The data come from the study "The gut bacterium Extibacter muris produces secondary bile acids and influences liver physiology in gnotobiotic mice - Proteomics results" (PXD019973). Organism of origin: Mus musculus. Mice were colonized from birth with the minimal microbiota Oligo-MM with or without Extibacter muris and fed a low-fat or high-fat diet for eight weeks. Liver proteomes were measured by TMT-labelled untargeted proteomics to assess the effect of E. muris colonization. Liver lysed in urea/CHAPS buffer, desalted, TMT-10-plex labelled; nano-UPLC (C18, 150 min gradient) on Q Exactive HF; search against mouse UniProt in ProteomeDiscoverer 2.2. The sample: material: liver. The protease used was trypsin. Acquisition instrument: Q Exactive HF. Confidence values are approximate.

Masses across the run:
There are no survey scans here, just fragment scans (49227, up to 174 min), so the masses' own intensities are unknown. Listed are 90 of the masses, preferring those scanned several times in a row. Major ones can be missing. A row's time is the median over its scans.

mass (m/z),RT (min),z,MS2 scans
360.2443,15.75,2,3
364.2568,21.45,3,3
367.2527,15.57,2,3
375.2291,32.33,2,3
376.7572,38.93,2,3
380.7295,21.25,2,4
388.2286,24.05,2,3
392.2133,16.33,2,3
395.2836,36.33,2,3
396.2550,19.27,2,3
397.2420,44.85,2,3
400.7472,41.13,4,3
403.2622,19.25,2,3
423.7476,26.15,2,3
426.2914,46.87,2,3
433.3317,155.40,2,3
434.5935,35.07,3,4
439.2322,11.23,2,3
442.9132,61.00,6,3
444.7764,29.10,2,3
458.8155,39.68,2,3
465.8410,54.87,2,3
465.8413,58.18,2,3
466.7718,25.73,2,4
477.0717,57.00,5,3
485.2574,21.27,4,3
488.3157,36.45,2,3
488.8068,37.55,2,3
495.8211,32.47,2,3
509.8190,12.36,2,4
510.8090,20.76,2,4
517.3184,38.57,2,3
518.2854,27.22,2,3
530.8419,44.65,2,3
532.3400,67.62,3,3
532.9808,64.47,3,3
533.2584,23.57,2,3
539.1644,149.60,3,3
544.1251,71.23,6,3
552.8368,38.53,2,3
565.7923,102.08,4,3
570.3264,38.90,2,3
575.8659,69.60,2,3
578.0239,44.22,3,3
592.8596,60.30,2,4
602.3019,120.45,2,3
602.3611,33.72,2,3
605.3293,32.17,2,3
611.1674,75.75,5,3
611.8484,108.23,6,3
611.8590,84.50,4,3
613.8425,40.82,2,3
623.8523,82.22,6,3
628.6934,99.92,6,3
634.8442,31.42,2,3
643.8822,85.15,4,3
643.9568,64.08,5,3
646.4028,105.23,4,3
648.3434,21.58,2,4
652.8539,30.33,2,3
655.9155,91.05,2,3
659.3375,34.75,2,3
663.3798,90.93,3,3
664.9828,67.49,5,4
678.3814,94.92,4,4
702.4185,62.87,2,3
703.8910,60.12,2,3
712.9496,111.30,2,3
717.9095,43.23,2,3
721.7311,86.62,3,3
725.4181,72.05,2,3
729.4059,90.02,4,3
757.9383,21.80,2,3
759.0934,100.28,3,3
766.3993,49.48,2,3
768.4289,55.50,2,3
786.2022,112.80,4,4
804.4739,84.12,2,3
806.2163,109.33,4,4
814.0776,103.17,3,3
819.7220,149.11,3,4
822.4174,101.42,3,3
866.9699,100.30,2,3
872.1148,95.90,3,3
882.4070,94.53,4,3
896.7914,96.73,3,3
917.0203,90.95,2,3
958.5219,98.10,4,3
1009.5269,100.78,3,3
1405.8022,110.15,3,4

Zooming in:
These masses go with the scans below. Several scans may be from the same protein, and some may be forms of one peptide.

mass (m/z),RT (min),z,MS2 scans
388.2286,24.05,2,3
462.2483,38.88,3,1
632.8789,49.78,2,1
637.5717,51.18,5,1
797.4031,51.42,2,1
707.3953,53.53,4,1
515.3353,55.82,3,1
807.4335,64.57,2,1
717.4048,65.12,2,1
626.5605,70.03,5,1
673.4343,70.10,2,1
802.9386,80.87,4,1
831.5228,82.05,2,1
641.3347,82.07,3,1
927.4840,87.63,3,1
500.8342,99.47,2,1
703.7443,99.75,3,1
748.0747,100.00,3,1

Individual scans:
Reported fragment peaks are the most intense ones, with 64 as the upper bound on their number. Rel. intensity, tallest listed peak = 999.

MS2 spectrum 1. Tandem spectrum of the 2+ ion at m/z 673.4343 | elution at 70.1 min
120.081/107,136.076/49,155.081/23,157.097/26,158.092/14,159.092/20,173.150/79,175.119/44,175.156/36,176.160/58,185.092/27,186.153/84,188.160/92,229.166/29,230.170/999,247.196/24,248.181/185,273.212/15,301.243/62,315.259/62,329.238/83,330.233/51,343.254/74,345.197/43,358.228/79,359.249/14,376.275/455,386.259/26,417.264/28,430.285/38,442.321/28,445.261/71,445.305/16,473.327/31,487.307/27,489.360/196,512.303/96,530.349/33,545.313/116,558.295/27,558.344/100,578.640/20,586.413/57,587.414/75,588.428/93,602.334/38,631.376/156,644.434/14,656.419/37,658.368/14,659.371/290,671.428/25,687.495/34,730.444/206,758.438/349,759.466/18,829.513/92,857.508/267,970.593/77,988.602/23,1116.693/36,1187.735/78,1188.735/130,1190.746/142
Interpretation: [+229.1629]-LSDRGLPK[+229.1629] as its M+2 isotope (prob. 0.80) or other (prob. 0.20)
Protein: Prolargin (Prelp, Q9JK53), if the peptide is right
Fragment ions:
| m/z | ion |
|---|---|
| 376.275 | y1 |
| 473.327 | y2 |
| 586.413 | y3 |
| 343.254 | b1 |
| 430.285 | b2 |
| 545.313 | b3 |
| 758.438 | b5 |
| 359.249 | y1-17 |
| 315.259 | a1 |
| 730.444 | a5 |
| 230.170 | cleaved tag |
| 587.414 | y3 13C |
Likely also present: [+229.1629]-LDSGRVLK[+229.1629] [z=2] - y2 489.360, y3 588.428, b4 602.334, b6 857.508, b7 970.593

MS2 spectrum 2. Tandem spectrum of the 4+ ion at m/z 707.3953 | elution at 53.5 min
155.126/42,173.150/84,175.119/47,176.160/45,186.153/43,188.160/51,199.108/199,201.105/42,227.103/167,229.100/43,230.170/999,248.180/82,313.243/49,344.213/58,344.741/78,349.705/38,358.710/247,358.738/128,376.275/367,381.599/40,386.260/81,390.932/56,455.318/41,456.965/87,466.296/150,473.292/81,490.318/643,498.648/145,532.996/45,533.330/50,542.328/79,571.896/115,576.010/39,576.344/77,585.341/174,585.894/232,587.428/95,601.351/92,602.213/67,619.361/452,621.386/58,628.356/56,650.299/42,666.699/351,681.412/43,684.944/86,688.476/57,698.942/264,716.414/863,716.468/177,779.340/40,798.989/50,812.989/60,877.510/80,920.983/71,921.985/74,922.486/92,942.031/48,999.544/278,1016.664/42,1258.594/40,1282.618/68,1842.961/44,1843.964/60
Interpretation: [+229.1629]-K[+229.1629]EPK[+229.1629]PEPMEEDLPENK[+229.1629] (prob. 0.99)
Protein: Stress-induced-phosphoprotein 1 (Stip1, Q60864)
Fragment ions:
| m/z | ion |
|---|---|
| 376.275 | y1 |
| 490.318 | y2 |
| 619.361 | y3 |
| 716.414 | y4 |
| 358.710 | y4^2 |
| 587.428 | b1 |
| 716.468 | b2 |
| 358.738 | b2^2 |
| 585.894 | b4^2 |
| 390.932 | b4^3 |
| 698.942 | b6^2 |
| 466.296 | b6^3 |
| 498.648 | b7^3 |
| 812.989 | b8^2 |
| 542.328 | b8^3 |
| 877.510 | b9^2 |
| 585.341 | b9^3 |
| 942.031 | b10^2 |
| 628.356 | b10^3 |
| 999.544 | b11^2 |
| 666.699 | b11^3 |
| 473.292 | y2-17 |
| 601.351 | y3-18 |
| 349.705 | y4-18^2 |
| 688.476 | a2 |
| 199.108 | int(EP-28) |
| 201.105 | int(PM-28) |
| 227.103 | int(EP) |
| 229.100 | int(PM) |
| 455.318 | int(PK[+229.1629]) |
| 602.213 | int(PMEED) |
| 681.412 | int(EPK[+229.1629]P) |
| 230.170 | cleaved tag |

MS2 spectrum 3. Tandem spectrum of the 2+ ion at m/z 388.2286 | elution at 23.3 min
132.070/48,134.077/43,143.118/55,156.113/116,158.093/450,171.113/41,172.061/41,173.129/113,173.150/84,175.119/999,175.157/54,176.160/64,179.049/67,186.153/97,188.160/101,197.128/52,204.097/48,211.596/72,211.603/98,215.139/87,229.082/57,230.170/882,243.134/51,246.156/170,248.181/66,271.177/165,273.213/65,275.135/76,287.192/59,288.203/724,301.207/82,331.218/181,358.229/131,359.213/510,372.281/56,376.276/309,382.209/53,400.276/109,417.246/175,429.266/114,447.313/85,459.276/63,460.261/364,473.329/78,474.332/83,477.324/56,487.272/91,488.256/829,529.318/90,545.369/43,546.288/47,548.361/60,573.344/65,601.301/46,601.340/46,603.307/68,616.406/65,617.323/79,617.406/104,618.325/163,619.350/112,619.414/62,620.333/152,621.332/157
Interpretation: no confident match

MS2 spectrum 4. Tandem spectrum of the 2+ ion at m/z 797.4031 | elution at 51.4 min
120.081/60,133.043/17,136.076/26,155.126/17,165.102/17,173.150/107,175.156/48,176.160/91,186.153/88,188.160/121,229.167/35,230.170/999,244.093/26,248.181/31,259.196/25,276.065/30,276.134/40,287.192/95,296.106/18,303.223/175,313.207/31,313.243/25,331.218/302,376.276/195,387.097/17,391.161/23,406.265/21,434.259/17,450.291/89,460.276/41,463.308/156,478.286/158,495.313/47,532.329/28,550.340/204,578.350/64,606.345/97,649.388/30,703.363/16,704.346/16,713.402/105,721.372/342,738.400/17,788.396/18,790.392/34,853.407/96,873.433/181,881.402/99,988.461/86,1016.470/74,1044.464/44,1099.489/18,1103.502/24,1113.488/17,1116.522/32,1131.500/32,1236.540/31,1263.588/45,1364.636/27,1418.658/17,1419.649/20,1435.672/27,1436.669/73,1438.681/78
Interpretation: [+229.1629]-TFQDC[+57.0215]YSSK[+229.1629] (prob. 0.99)
Protein: Enoyl-CoA hydratase, mitochondrial (Echs1, Q8BH95)
Fragment ions:
| m/z | ion |
|---|---|
| 376.276 | y1 |
| 463.308 | y2 |
| 550.340 | y3 |
| 713.402 | y4 |
| 873.433 | y5 |
| 988.461 | y6 |
| 1116.522 | y7 |
| 1263.588 | y8 |
| 331.218 | b1 |
| 478.286 | b2 |
| 606.345 | b3 |
| 721.372 | b4 |
| 881.402 | b5 |
| 1044.464 | b6 |
| 1131.500 | b7 |
| 532.329 | y3-18 |
| 1099.489 | y7-17 |
| 460.276 | b2-18 |
| 703.363 | b4-18 |
| 704.346 | b4-17 |
| 1113.488 | b7-18 |
| 303.223 | a1 |
| 450.291 | a2 |
| 578.350 | a3 |
| 853.407 | a5 |
| 1016.470 | a6 |
| 1103.502 | a7 |
| 788.396 | p-18^2 |
| 244.093 | int(QD) |
| 276.065 | int(DC[+57.0215]) |
| 276.134 | int(FQ) |
| 391.161 | int(FQD) |
| 120.081 | imm F |
| 133.043 | imm C(cam) |
| 136.076 | imm Y |
| 230.170 | cleaved tag |

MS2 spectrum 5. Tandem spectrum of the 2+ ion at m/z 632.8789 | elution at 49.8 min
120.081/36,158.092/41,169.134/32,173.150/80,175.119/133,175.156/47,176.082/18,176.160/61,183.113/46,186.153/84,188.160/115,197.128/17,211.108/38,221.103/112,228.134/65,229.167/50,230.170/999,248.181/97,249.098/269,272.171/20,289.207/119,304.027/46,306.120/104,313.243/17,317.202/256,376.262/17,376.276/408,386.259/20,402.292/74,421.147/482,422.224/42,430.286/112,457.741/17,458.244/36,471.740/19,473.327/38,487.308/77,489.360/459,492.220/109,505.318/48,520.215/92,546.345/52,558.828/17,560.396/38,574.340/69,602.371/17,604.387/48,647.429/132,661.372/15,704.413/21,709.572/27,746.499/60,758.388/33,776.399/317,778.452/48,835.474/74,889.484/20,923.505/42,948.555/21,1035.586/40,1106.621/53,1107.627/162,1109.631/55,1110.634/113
Interpretation: [+229.1629]-SLGSSDLK[+229.1629] (prob. 0.99)
Protein: 3-hydroxyisobutyryl-CoA hydrolase, mitochondrial (Hibch, Q8QZS1)
Fragment ions:
| m/z | ion |
|---|---|
| 376.276 | y1 |
| 489.360 | y2 |
| 604.387 | y3 |
| 778.452 | y5 |
| 835.474 | y6 |
| 948.555 | y7 |
| 317.202 | b1 |
| 430.286 | b2 |
| 487.308 | b3 |
| 574.340 | b4 |
| 661.372 | b5 |
| 776.399 | b6 |
| 889.484 | b7 |
| 758.388 | b6-18 |
| 289.207 | a1 |
| 402.292 | a2 |
| 546.345 | a4 |
| 230.170 | cleaved tag |

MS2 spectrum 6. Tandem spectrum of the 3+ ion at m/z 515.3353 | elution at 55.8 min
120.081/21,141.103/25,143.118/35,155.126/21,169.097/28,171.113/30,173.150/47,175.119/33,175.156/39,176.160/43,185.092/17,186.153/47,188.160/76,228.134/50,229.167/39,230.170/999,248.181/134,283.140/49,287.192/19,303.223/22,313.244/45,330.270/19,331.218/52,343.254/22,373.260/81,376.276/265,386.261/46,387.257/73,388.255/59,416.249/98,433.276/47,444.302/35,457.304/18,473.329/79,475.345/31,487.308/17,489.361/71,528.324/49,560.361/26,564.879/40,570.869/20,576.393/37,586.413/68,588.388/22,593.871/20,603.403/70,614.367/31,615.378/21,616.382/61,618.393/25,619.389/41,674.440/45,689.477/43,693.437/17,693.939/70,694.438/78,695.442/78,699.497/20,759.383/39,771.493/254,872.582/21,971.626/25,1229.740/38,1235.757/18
Interpretation: [+229.1629]-WK[+229.1629]PANLK[+229.1629] (prob. 0.99)
Protein: 3-hydroxyisobutyryl-CoA hydrolase, mitochondrial (Hibch, Q8QZS1)
Fragment ions:
| m/z | ion |
|---|---|
| 376.276 | y1 |
| 489.361 | y2 |
| 603.403 | y3 |
| 674.440 | y4 |
| 771.493 | y5 |
| 564.879 | y6^2 |
| 416.249 | b1 |
| 387.257 | b2^2 |
| 528.324 | b5^2 |
| 388.255 | a1 |
| 283.140 | int(PAN) |
| 230.170 | cleaved tag |

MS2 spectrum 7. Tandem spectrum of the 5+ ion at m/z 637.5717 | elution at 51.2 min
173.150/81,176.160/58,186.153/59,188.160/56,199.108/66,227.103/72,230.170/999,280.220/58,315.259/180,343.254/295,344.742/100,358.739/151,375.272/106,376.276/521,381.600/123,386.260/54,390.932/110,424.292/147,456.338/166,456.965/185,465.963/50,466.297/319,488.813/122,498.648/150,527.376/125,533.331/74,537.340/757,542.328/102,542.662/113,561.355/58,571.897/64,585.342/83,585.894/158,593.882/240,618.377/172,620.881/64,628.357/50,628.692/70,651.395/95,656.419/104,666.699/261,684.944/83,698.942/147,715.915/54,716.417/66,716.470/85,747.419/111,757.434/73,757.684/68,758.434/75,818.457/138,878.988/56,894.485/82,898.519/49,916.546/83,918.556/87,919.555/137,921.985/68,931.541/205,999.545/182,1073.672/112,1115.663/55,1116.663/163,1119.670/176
Compared with scan 2, the neutral mass is about 357.27 Da heavier. Recurring here: that scan's b6^3, b7^3, b8^3, b9^3, b10^3, b11^2, b11^3 and y1. Moved by the same mass, divided by the ion's charge: that scan's y4 to 1073.672 (y5 here), y4^2 to 537.340 (y5^2 here).
Interpretation: [+229.1629]-K[+229.1629]EPK[+229.1629]PEPMEEDLPENK[+229.1629]K[+229.1629] (prob. 0.99)
Protein: Stress-induced-phosphoprotein 1 (Stip1, Q60864)
Fragment ions:
| m/z | ion |
|---|---|
| 376.276 | y1 |
| 424.292 | y3^2 |
| 488.813 | y4^2 |
| 1073.672 | y5 |
| 537.340 | y5^2 |
| 593.882 | y6^2 |
| 651.395 | y7^2 |
| 715.915 | y8^2 |
| 894.485 | y11^2 |
| 716.470 | b2 |
| 358.739 | b2^2 |
| 585.894 | b4^2 |
| 390.932 | b4^3 |
| 698.942 | b6^2 |
| 466.297 | b6^3 |
| 498.648 | b7^3 |
| 542.328 | b8^3 |
| 585.342 | b9^3 |
| 628.357 | b10^3 |
| 999.545 | b11^2 |
| 666.699 | b11^3 |
| 199.108 | int(EP-28) |
| 227.103 | int(EP) |
| 230.170 | cleaved tag |
| 542.662 | b8^3 13C |
| 628.692 | b10^3 13C |
| 716.417 | y8^2 13C |

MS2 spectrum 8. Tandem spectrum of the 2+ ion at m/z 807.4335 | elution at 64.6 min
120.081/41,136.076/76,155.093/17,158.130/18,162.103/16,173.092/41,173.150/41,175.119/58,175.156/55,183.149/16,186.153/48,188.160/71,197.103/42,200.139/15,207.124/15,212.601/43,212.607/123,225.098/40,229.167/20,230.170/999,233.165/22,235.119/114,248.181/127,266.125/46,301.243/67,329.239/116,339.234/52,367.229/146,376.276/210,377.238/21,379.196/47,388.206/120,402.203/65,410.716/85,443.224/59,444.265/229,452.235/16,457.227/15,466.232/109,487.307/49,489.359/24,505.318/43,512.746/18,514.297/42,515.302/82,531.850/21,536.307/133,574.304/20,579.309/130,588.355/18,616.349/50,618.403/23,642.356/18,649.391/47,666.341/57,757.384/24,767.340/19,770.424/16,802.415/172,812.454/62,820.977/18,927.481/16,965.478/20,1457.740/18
Interpretation: [+229.1629]-VDATADYIC[+57.0215]K[+229.1629] (prob. 0.99)
Protein: ATP-citrate synthase (Acly, Q91V92)
Fragment ions:
| m/z | ion |
|---|---|
| 376.276 | y1 |
| 536.307 | y2 |
| 649.391 | y3 |
| 812.454 | y4 |
| 927.481 | y5 |
| 329.239 | b1 |
| 444.265 | b2 |
| 515.302 | b3 |
| 616.349 | b4 |
| 802.415 | b6 |
| 965.478 | b7 |
| 301.243 | a1 |
| 487.307 | a3 |
| 588.355 | a4 |
| 136.076 | imm Y |
| 230.170 | cleaved tag |

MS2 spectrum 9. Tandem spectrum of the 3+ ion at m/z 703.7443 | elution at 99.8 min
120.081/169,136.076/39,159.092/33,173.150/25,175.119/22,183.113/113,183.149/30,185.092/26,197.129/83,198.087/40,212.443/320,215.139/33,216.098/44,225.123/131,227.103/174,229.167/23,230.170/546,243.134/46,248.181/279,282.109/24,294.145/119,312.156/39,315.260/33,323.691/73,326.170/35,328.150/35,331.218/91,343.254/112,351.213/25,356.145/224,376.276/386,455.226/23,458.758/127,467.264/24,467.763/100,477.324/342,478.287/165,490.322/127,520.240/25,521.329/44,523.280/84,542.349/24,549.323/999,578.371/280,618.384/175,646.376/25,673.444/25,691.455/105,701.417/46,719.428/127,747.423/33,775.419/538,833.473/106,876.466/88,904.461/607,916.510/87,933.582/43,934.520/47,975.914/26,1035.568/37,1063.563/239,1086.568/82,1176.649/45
Interpretation: [+229.1629]-LFQTNTELLELTTK[+229.1629] (prob. 0.99)
Protein: Phospholipid-transporting ATPase 11C (Atp11c, Q9QZW0)
Fragment ions:
| m/z | ion |
|---|---|
| 376.276 | y1 |
| 477.324 | y2 |
| 578.371 | y3 |
| 691.455 | y4 |
| 933.582 | y6 |
| 343.254 | b1 |
| 490.322 | b2 |
| 618.384 | b3 |
| 719.428 | b4 |
| 833.473 | b5 |
| 934.520 | b6 |
| 1063.563 | b7 |
| 1176.649 | b8 |
| 673.444 | y4-18 |
| 701.417 | b4-18 |
| 916.510 | b6-18 |
| 315.260 | a1 |
| 1035.568 | a7 |
| 120.081 | imm F |
| 230.170 | cleaved tag |

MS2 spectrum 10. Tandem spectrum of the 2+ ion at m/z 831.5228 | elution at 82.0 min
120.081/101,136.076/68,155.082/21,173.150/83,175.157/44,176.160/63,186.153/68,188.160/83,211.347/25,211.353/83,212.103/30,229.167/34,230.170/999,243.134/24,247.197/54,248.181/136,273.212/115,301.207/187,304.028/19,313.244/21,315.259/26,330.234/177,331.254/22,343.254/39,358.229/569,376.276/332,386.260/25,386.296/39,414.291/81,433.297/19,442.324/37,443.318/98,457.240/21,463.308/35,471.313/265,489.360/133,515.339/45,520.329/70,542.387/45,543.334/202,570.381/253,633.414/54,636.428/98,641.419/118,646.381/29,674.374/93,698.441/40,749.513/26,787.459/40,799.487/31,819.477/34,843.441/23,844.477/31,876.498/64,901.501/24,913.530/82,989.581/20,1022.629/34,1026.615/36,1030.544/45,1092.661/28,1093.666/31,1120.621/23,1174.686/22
Interpretation: [+229.1629]-QIVAGTNLFIK[+229.1629] (prob. 0.99)
Protein: Cystatin-B (Cstb, Q62426)
Fragment ions:
| m/z | ion |
|---|---|
| 376.276 | y1 |
| 489.360 | y2 |
| 636.428 | y3 |
| 749.513 | y4 |
| 1092.661 | y8 |
| 358.229 | b1 |
| 471.313 | b2 |
| 570.381 | b3 |
| 641.419 | b4 |
| 698.441 | b5 |
| 799.487 | b6 |
| 913.530 | b7 |
| 1026.615 | b8 |
| 330.234 | a1 |
| 443.318 | a2 |
| 542.387 | a3 |
| 120.081 | imm F |
| 230.170 | cleaved tag |
| 1093.666 | y8 13C |
Likely also present: [+229.1629]-AIEMLGGELGSK[+229.1629] [z=2] - b2 414.291, y2 463.308, y3 520.329, b3 543.334, y4 633.414, b4 674.374, b5 787.459, y6 819.477, b6 844.477, y7 876.498, b7 901.501, y8 989.581, b8 1030.544, y9 1120.621

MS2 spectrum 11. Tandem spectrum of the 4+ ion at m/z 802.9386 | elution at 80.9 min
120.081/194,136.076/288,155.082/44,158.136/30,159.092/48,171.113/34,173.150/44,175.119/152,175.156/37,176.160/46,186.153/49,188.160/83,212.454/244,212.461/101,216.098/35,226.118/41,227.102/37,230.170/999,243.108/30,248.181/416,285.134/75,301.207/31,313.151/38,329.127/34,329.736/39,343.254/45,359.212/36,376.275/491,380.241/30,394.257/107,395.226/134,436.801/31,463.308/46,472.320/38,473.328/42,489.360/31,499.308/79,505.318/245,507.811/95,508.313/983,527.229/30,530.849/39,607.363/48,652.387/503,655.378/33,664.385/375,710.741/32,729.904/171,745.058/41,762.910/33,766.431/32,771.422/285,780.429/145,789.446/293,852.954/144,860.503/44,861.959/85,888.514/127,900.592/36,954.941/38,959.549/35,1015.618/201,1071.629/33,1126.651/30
Interpretation: [+229.1629]-AK[+229.1629]ELDPTNMTYITNQAAVHFEK[+229.1629] (prob. 0.99)
Protein: Stress-induced-phosphoprotein 1 (Stip1, Q60864)
Fragment ions:
| m/z | ion |
|---|---|
| 376.275 | y1 |
| 505.318 | y2 |
| 652.387 | y3 |
| 789.446 | y4 |
| 395.226 | y4^2 |
| 888.514 | y5 |
| 959.549 | y6 |
| 301.207 | b1 |
| 329.736 | b2^2 |
| 394.257 | b3^2 |
| 900.592 | b4 |
| 1015.618 | b5 |
| 508.313 | b5^2 |
| 607.363 | b7^2 |
| 664.385 | b8^2 |
| 729.904 | b9^2 |
| 780.429 | b10^2 |
| 861.959 | b11^2 |
| 499.308 | b5-18^2 |
| 655.378 | b8-18^2 |
| 852.954 | b11-18^2 |
| 171.113 | int(AV) |
| 216.098 | int(TN) |
| 243.108 | int(NQ) |
| 285.134 | int(HF) |
| 313.151 | int(PTN) |
| 120.081 | imm F |
| 136.076 | imm Y |
| 230.170 | cleaved tag |

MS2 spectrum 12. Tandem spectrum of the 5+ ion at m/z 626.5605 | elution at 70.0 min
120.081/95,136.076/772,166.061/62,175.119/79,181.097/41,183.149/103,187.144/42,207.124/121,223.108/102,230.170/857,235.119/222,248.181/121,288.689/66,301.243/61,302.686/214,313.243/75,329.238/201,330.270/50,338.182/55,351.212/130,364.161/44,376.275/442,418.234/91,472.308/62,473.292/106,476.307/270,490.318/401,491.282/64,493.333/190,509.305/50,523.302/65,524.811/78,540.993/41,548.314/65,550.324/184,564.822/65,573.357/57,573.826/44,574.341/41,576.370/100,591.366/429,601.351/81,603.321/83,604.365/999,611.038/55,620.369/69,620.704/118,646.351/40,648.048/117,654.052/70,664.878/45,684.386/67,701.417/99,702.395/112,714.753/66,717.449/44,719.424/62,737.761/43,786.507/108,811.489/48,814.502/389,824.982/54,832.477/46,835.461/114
Interpretation: [+229.1629]-VFQPLPHENK[+229.1629]PLTLSSYQTNK[+229.1629] (prob. 0.99)
Protein: Cystatin-B (Cstb, Q62426)
Fragment ions:
| m/z | ion |
|---|---|
| 376.275 | y1 |
| 490.318 | y2 |
| 591.366 | y3 |
| 719.424 | y4 |
| 329.238 | b1 |
| 476.307 | b2 |
| 604.365 | b3 |
| 701.417 | b4 |
| 814.502 | b5 |
| 524.811 | b7^2 |
| 646.351 | b9^2 |
| 824.982 | b10^2 |
| 550.324 | b10^3 |
| 620.369 | b12^3 |
| 654.052 | b13^3 |
| 472.308 | y2-18 |
| 473.292 | y2-17 |
| 573.357 | y3-18 |
| 574.341 | y3-17 |
| 702.395 | y4-17 |
| 351.212 | y4-18^2 |
| 684.386 | b4-17 |
| 301.243 | a1 |
| 576.370 | a3 |
| 786.507 | a5 |
| 207.124 | int(PH-28) |
| 235.119 | int(PH) |
| 364.161 | int(PHE) |
| 601.351 | int(ENK[+229.1629]) |
| 835.461 | int(PHENK[+229.1629]) |
| 120.081 | imm F |
| 136.076 | imm Y |
| 230.170 | cleaved tag |
| 620.704 | b12^3 13C |

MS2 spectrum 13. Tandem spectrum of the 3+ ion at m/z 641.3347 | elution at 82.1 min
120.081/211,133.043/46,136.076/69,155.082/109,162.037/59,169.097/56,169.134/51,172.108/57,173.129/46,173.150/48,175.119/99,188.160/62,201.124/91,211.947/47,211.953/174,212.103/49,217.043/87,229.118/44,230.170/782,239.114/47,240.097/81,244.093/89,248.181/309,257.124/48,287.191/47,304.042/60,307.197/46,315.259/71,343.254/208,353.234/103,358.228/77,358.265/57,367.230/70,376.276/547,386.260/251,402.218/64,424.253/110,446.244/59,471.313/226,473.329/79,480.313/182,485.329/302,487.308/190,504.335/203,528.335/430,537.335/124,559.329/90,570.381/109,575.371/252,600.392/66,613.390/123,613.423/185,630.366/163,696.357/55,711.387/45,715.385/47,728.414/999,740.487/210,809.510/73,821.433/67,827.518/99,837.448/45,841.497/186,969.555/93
Interpretation: not identified

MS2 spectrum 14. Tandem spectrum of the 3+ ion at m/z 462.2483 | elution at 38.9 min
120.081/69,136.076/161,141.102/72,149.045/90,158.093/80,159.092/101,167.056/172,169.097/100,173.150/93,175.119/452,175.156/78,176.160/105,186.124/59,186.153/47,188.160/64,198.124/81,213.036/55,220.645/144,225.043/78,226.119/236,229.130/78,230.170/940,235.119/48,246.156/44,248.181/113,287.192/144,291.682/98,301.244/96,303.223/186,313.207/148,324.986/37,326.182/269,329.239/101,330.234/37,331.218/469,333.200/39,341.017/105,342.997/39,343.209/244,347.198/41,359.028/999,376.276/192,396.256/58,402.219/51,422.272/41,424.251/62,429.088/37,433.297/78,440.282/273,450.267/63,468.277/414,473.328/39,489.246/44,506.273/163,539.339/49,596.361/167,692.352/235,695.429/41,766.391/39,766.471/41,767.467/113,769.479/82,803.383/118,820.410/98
Interpretation: [+229.1629]-THPQWYPAR (prob. 0.99)
Protein: Very-long-chain enoyl-CoA reductase (Tecr, Q9CY27)
Fragment ions:
| m/z | ion |
|---|---|
| 175.119 | y1 |
| 246.156 | y2 |
| 343.209 | y3 |
| 506.273 | y4 |
| 692.352 | y5 |
| 820.410 | y6 |
| 331.218 | b1 |
| 468.277 | b2 |
| 347.198 | b4^2 |
| 158.093 | y1-17 |
| 229.130 | y2-17 |
| 326.182 | y3-17 |
| 489.246 | y4-17 |
| 803.383 | y6-17 |
| 450.267 | b2-18 |
| 303.223 | a1 |
| 440.282 | a2 |
| 136.076 | imm Y |
| 159.092 | imm W |
| 230.170 | cleaved tag |

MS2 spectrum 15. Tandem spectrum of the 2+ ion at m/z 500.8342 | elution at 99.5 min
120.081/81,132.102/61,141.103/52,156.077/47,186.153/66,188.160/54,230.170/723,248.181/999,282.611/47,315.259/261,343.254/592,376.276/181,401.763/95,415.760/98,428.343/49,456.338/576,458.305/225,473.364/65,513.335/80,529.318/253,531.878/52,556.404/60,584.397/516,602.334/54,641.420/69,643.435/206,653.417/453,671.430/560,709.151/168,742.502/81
Interpretation: [+229.1629]-LLQSVVI (prob. 0.85) or [+229.1629]-LIQSVVL (prob. 0.05)
Protein: Prolargin (Prelp, Q9JK53) (or a close relative)
Fragment ions (first sequence):
| m/z | ion |
|---|---|
| 132.102 | y1 |
| 343.254 | b1 |
| 456.338 | b2 |
| 584.397 | b3 |
| 671.430 | b4 |
| 653.417 | b4-18 |
| 315.259 | a1 |
| 428.343 | a2 |
| 556.404 | a3 |
| 643.435 | a4 |
| 230.170 | cleaved tag |

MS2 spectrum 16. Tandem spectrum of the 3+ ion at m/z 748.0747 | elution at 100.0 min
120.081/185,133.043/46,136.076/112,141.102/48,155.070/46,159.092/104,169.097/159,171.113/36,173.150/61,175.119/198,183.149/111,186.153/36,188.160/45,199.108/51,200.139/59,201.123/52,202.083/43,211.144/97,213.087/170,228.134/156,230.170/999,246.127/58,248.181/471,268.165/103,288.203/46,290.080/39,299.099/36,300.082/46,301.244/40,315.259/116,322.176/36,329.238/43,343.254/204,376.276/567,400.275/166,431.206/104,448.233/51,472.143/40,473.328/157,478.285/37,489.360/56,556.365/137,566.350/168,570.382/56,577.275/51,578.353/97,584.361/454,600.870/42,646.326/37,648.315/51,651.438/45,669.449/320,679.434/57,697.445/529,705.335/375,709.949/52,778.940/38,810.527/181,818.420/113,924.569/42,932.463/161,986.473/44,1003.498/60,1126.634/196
Interpretation: [+229.1629]-IGPSILNSDLANLGAEC[+57.0215]LR (prob. 0.99)
Protein: Ribulose-phosphate 3-epimerase (Rpe, Q8VEE0)
Fragment ions:
| m/z | ion |
|---|---|
| 175.119 | y1 |
| 288.203 | y2 |
| 448.233 | y3 |
| 577.275 | y4 |
| 648.315 | y5 |
| 705.335 | y6 |
| 818.420 | y7 |
| 932.463 | y8 |
| 1003.498 | y9 |
| 343.254 | b1 |
| 400.275 | b2 |
| 584.361 | b4 |
| 697.445 | b5 |
| 810.527 | b6 |
| 924.569 | b7 |
| 1126.634 | b9 |
| 431.206 | y3-17 |
| 986.473 | y9-17 |
| 566.350 | b4-18 |
| 679.434 | b5-18 |
| 315.259 | a1 |
| 556.365 | a4 |
| 669.449 | a5 |
| 133.043 | imm C(cam) |
| 230.170 | cleaved tag |

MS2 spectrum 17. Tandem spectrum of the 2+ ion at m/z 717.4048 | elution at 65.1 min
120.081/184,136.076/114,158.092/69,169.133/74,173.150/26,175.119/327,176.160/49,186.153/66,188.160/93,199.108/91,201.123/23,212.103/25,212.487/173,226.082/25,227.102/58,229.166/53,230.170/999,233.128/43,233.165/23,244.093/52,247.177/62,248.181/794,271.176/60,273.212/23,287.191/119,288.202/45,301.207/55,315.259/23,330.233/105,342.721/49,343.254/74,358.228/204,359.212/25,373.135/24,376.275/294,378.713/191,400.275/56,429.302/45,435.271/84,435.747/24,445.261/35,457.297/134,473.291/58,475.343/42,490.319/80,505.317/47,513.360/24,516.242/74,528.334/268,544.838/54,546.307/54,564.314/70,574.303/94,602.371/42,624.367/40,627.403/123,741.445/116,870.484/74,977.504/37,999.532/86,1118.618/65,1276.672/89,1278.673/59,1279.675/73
Interpretation: [+229.1629]-GAVAVNEEFLR (prob. 0.99)
Protein: Desmoglein-2 (Dsg2, O55111)
Fragment ions:
| m/z | ion |
|---|---|
| 175.119 | y1 |
| 288.202 | y2 |
| 435.271 | y3 |
| 564.314 | y4 |
| 977.504 | y8 |
| 574.303 | y10^2 |
| 287.191 | b1 |
| 358.228 | b2 |
| 457.297 | b3 |
| 528.334 | b4 |
| 627.403 | b5 |
| 741.445 | b6 |
| 870.484 | b7 |
| 999.532 | b8 |
| 158.092 | y1-17 |
| 271.176 | y2-17 |
| 546.307 | y4-18 |
| 330.233 | a2 |
| 429.302 | a3 |
| 373.135 | int(NEE) |
| 120.081 | imm F |
| 230.170 | cleaved tag |

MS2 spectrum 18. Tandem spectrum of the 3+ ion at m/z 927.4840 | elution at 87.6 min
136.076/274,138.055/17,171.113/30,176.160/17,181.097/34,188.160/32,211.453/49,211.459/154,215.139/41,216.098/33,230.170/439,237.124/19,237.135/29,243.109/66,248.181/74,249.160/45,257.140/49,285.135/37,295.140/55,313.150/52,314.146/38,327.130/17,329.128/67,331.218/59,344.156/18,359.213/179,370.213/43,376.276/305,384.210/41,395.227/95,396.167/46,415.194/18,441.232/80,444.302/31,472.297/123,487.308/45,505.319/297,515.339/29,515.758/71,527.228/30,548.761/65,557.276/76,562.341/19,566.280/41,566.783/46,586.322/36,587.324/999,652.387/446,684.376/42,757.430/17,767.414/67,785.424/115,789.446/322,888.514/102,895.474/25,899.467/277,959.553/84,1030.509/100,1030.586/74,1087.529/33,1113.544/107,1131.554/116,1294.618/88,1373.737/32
Against scan 11, the neutral mass is about 428.30 Da lighter. Shared peaks include scan 11's y1, y2, y3, y4, y4^2, y5 and y6. Shifted by that mass: scan 11's b4 to 472.297 (b2 here), b5 to 587.324 (b3 here).
Interpretation: [+229.1629]-ELDPTNMTYITNQAAVHFEK[+229.1629] (prob. 0.99)
Protein: Stress-induced-phosphoprotein 1 (Stip1, Q60864)
Fragment ions:
| m/z | ion |
|---|---|
| 376.276 | y1 |
| 505.319 | y2 |
| 652.387 | y3 |
| 789.446 | y4 |
| 395.227 | y4^2 |
| 888.514 | y5 |
| 959.553 | y6 |
| 1030.586 | y7 |
| 1373.737 | y10 |
| 359.213 | b1 |
| 472.297 | b2 |
| 587.324 | b3 |
| 684.376 | b4 |
| 785.424 | b5 |
| 899.467 | b6 |
| 1030.509 | b7 |
| 1131.554 | b8 |
| 1294.618 | b9 |
| 487.308 | y2-18 |
| 767.414 | b5-18 |
| 1113.544 | b8-18 |
| 331.218 | a1 |
| 444.302 | a2 |
| 757.430 | a5 |
| 171.113 | int(AV) |
| 215.139 | int(IT) |
| 216.098 | int(TN) |
| 237.135 | int(VH) |
| 243.109 | int(NQ) |
| 257.140 | int(HF-28) |
| 285.135 | int(HF) |
| 295.140 | int(PTN-18) |
| 313.150 | int(PTN) |
| 314.146 | int(NQA) |
| 344.156 | int(TNQ) |
| 415.194 | int(TNQA) |
| 136.076 | imm Y |
| 230.170 | cleaved tag |

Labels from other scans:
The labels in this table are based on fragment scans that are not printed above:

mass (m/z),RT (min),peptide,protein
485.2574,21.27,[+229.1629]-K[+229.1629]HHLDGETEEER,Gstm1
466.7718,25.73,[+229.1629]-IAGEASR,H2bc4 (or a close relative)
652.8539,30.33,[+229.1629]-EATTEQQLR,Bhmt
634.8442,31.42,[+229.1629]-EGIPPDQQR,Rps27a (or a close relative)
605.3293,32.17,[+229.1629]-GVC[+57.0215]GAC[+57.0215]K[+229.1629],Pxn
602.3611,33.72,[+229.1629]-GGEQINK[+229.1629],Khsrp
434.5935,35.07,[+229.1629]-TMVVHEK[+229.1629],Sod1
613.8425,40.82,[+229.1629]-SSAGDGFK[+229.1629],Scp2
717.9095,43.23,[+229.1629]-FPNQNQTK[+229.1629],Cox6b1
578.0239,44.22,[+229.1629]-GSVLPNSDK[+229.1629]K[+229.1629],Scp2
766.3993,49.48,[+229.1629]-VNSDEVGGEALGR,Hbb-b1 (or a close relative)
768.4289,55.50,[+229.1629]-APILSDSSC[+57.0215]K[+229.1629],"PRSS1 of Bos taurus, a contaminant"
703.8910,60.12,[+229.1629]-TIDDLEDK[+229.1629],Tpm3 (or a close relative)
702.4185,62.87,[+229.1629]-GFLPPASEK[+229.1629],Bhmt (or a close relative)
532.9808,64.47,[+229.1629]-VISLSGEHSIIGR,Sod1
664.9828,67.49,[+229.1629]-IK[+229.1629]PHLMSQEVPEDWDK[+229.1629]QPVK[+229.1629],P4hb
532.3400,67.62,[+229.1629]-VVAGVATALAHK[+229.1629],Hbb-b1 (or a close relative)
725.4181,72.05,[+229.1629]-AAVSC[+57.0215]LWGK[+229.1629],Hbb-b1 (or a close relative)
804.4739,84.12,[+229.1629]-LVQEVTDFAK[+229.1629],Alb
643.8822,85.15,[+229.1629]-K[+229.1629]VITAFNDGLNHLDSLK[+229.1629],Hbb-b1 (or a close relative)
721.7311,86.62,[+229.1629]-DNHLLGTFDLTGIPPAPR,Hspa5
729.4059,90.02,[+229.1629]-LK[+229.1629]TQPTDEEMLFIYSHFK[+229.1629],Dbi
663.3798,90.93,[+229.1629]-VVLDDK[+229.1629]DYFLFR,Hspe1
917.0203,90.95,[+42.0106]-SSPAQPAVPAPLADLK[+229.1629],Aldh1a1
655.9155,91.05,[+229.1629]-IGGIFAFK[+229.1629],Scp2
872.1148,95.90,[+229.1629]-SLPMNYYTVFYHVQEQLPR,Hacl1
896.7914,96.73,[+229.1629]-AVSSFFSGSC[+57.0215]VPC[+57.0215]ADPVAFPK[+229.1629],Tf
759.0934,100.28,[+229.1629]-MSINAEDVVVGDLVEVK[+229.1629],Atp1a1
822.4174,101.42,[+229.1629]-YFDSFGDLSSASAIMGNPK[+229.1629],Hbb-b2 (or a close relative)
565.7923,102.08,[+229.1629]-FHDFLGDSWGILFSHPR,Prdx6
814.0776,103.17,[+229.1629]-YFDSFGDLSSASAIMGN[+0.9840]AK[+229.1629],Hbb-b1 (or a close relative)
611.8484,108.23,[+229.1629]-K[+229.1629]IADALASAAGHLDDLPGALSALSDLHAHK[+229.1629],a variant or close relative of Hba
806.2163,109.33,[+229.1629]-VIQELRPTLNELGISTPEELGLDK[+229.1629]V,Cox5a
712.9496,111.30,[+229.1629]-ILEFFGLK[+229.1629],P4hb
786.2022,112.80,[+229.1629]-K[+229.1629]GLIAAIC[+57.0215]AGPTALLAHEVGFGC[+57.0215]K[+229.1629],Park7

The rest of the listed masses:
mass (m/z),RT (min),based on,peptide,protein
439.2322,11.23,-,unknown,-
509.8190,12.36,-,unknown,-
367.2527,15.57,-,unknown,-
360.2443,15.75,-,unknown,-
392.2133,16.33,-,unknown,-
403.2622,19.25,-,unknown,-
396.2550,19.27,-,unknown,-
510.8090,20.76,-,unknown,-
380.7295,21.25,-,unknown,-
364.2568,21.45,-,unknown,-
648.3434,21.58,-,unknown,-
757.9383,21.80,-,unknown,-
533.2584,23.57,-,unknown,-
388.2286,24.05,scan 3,unknown,-
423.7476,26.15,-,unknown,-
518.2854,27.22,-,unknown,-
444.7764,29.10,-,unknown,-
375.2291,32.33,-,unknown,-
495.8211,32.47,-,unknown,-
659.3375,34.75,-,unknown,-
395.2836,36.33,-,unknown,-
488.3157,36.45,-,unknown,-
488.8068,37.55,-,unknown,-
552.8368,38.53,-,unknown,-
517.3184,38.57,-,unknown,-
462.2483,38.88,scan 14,[+229.1629]-THPQWYPAR,Tecr
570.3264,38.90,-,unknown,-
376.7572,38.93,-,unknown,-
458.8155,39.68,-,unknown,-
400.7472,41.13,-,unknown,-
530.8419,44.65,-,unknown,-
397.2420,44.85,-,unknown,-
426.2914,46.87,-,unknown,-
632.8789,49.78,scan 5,[+229.1629]-SLGSSDLK[+229.1629],Hibch
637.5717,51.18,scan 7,[+229.1629]-K[+229.1629]EPK[+229.1629]PEPMEEDLPENK[+229.1629]K[+229.1629],Stip1
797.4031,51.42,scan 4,[+229.1629]-TFQDC[+57.0215]YSSK[+229.1629],Echs1
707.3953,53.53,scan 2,[+229.1629]-K[+229.1629]EPK[+229.1629]PEPMEEDLPENK[+229.1629],Stip1
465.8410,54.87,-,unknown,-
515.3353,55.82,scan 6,[+229.1629]-WK[+229.1629]PANLK[+229.1629],Hibch
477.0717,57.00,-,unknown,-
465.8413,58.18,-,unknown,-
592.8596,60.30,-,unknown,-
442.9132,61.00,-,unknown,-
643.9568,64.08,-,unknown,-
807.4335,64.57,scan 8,[+229.1629]-VDATADYIC[+57.0215]K[+229.1629],Acly
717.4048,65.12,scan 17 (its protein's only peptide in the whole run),[+229.1629]-GAVAVNEEFLR,Dsg2 (rests on one peptide)
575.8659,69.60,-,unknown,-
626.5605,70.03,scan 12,[+229.1629]-VFQPLPHENK[+229.1629]PLTLSSYQTNK[+229.1629],Cstb
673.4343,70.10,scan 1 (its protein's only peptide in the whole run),[+229.1629]-LSDRGLPK[+229.1629] as its M+2 isotope (uncertain),"Prelp, if the peptide is right (rests on one peptide)"
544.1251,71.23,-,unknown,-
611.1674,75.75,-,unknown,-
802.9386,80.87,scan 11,[+229.1629]-AK[+229.1629]ELDPTNMTYITNQAAVHFEK[+229.1629],Stip1
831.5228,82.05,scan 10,[+229.1629]-QIVAGTNLFIK[+229.1629],Cstb
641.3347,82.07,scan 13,unknown,-
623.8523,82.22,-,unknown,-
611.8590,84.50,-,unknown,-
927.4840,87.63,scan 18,[+229.1629]-ELDPTNMTYITNQAAVHFEK[+229.1629],Stip1
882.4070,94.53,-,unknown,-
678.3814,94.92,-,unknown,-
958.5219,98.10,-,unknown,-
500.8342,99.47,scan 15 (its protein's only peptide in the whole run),[+229.1629]-LLQSVVI,Prelp (or a close relative) (rests on one peptide)
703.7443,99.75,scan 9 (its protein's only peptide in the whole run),[+229.1629]-LFQTNTELLELTTK[+229.1629],Atp11c (rests on one peptide)
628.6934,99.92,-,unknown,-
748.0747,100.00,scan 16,[+229.1629]-IGPSILNSDLANLGAEC[+57.0215]LR,Rpe
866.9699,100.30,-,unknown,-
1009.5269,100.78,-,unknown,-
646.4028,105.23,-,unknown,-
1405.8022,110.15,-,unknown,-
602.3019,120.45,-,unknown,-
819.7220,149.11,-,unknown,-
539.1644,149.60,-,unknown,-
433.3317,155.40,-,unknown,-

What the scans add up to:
- Scans 2, 7, 11 and 18: 4 peptides of Stress-induced-phosphoprotein 1 (Stip1, Q60864). These scans cover residues 207-223 and 251-272 of its 543 residues.
- Scans 5 and 6: 2 peptides of 3-hydroxyisobutyryl-CoA hydrolase, mitochondrial (Hibch, Q8QZS1). These scans cover residues 358-364 and 377-384 of its 385 residues.
- Scans 10 and 12: 2 peptides of Cystatin-B (Cstb, Q62426). These scans cover residues 46-56 and 69-89 of its 98 residues.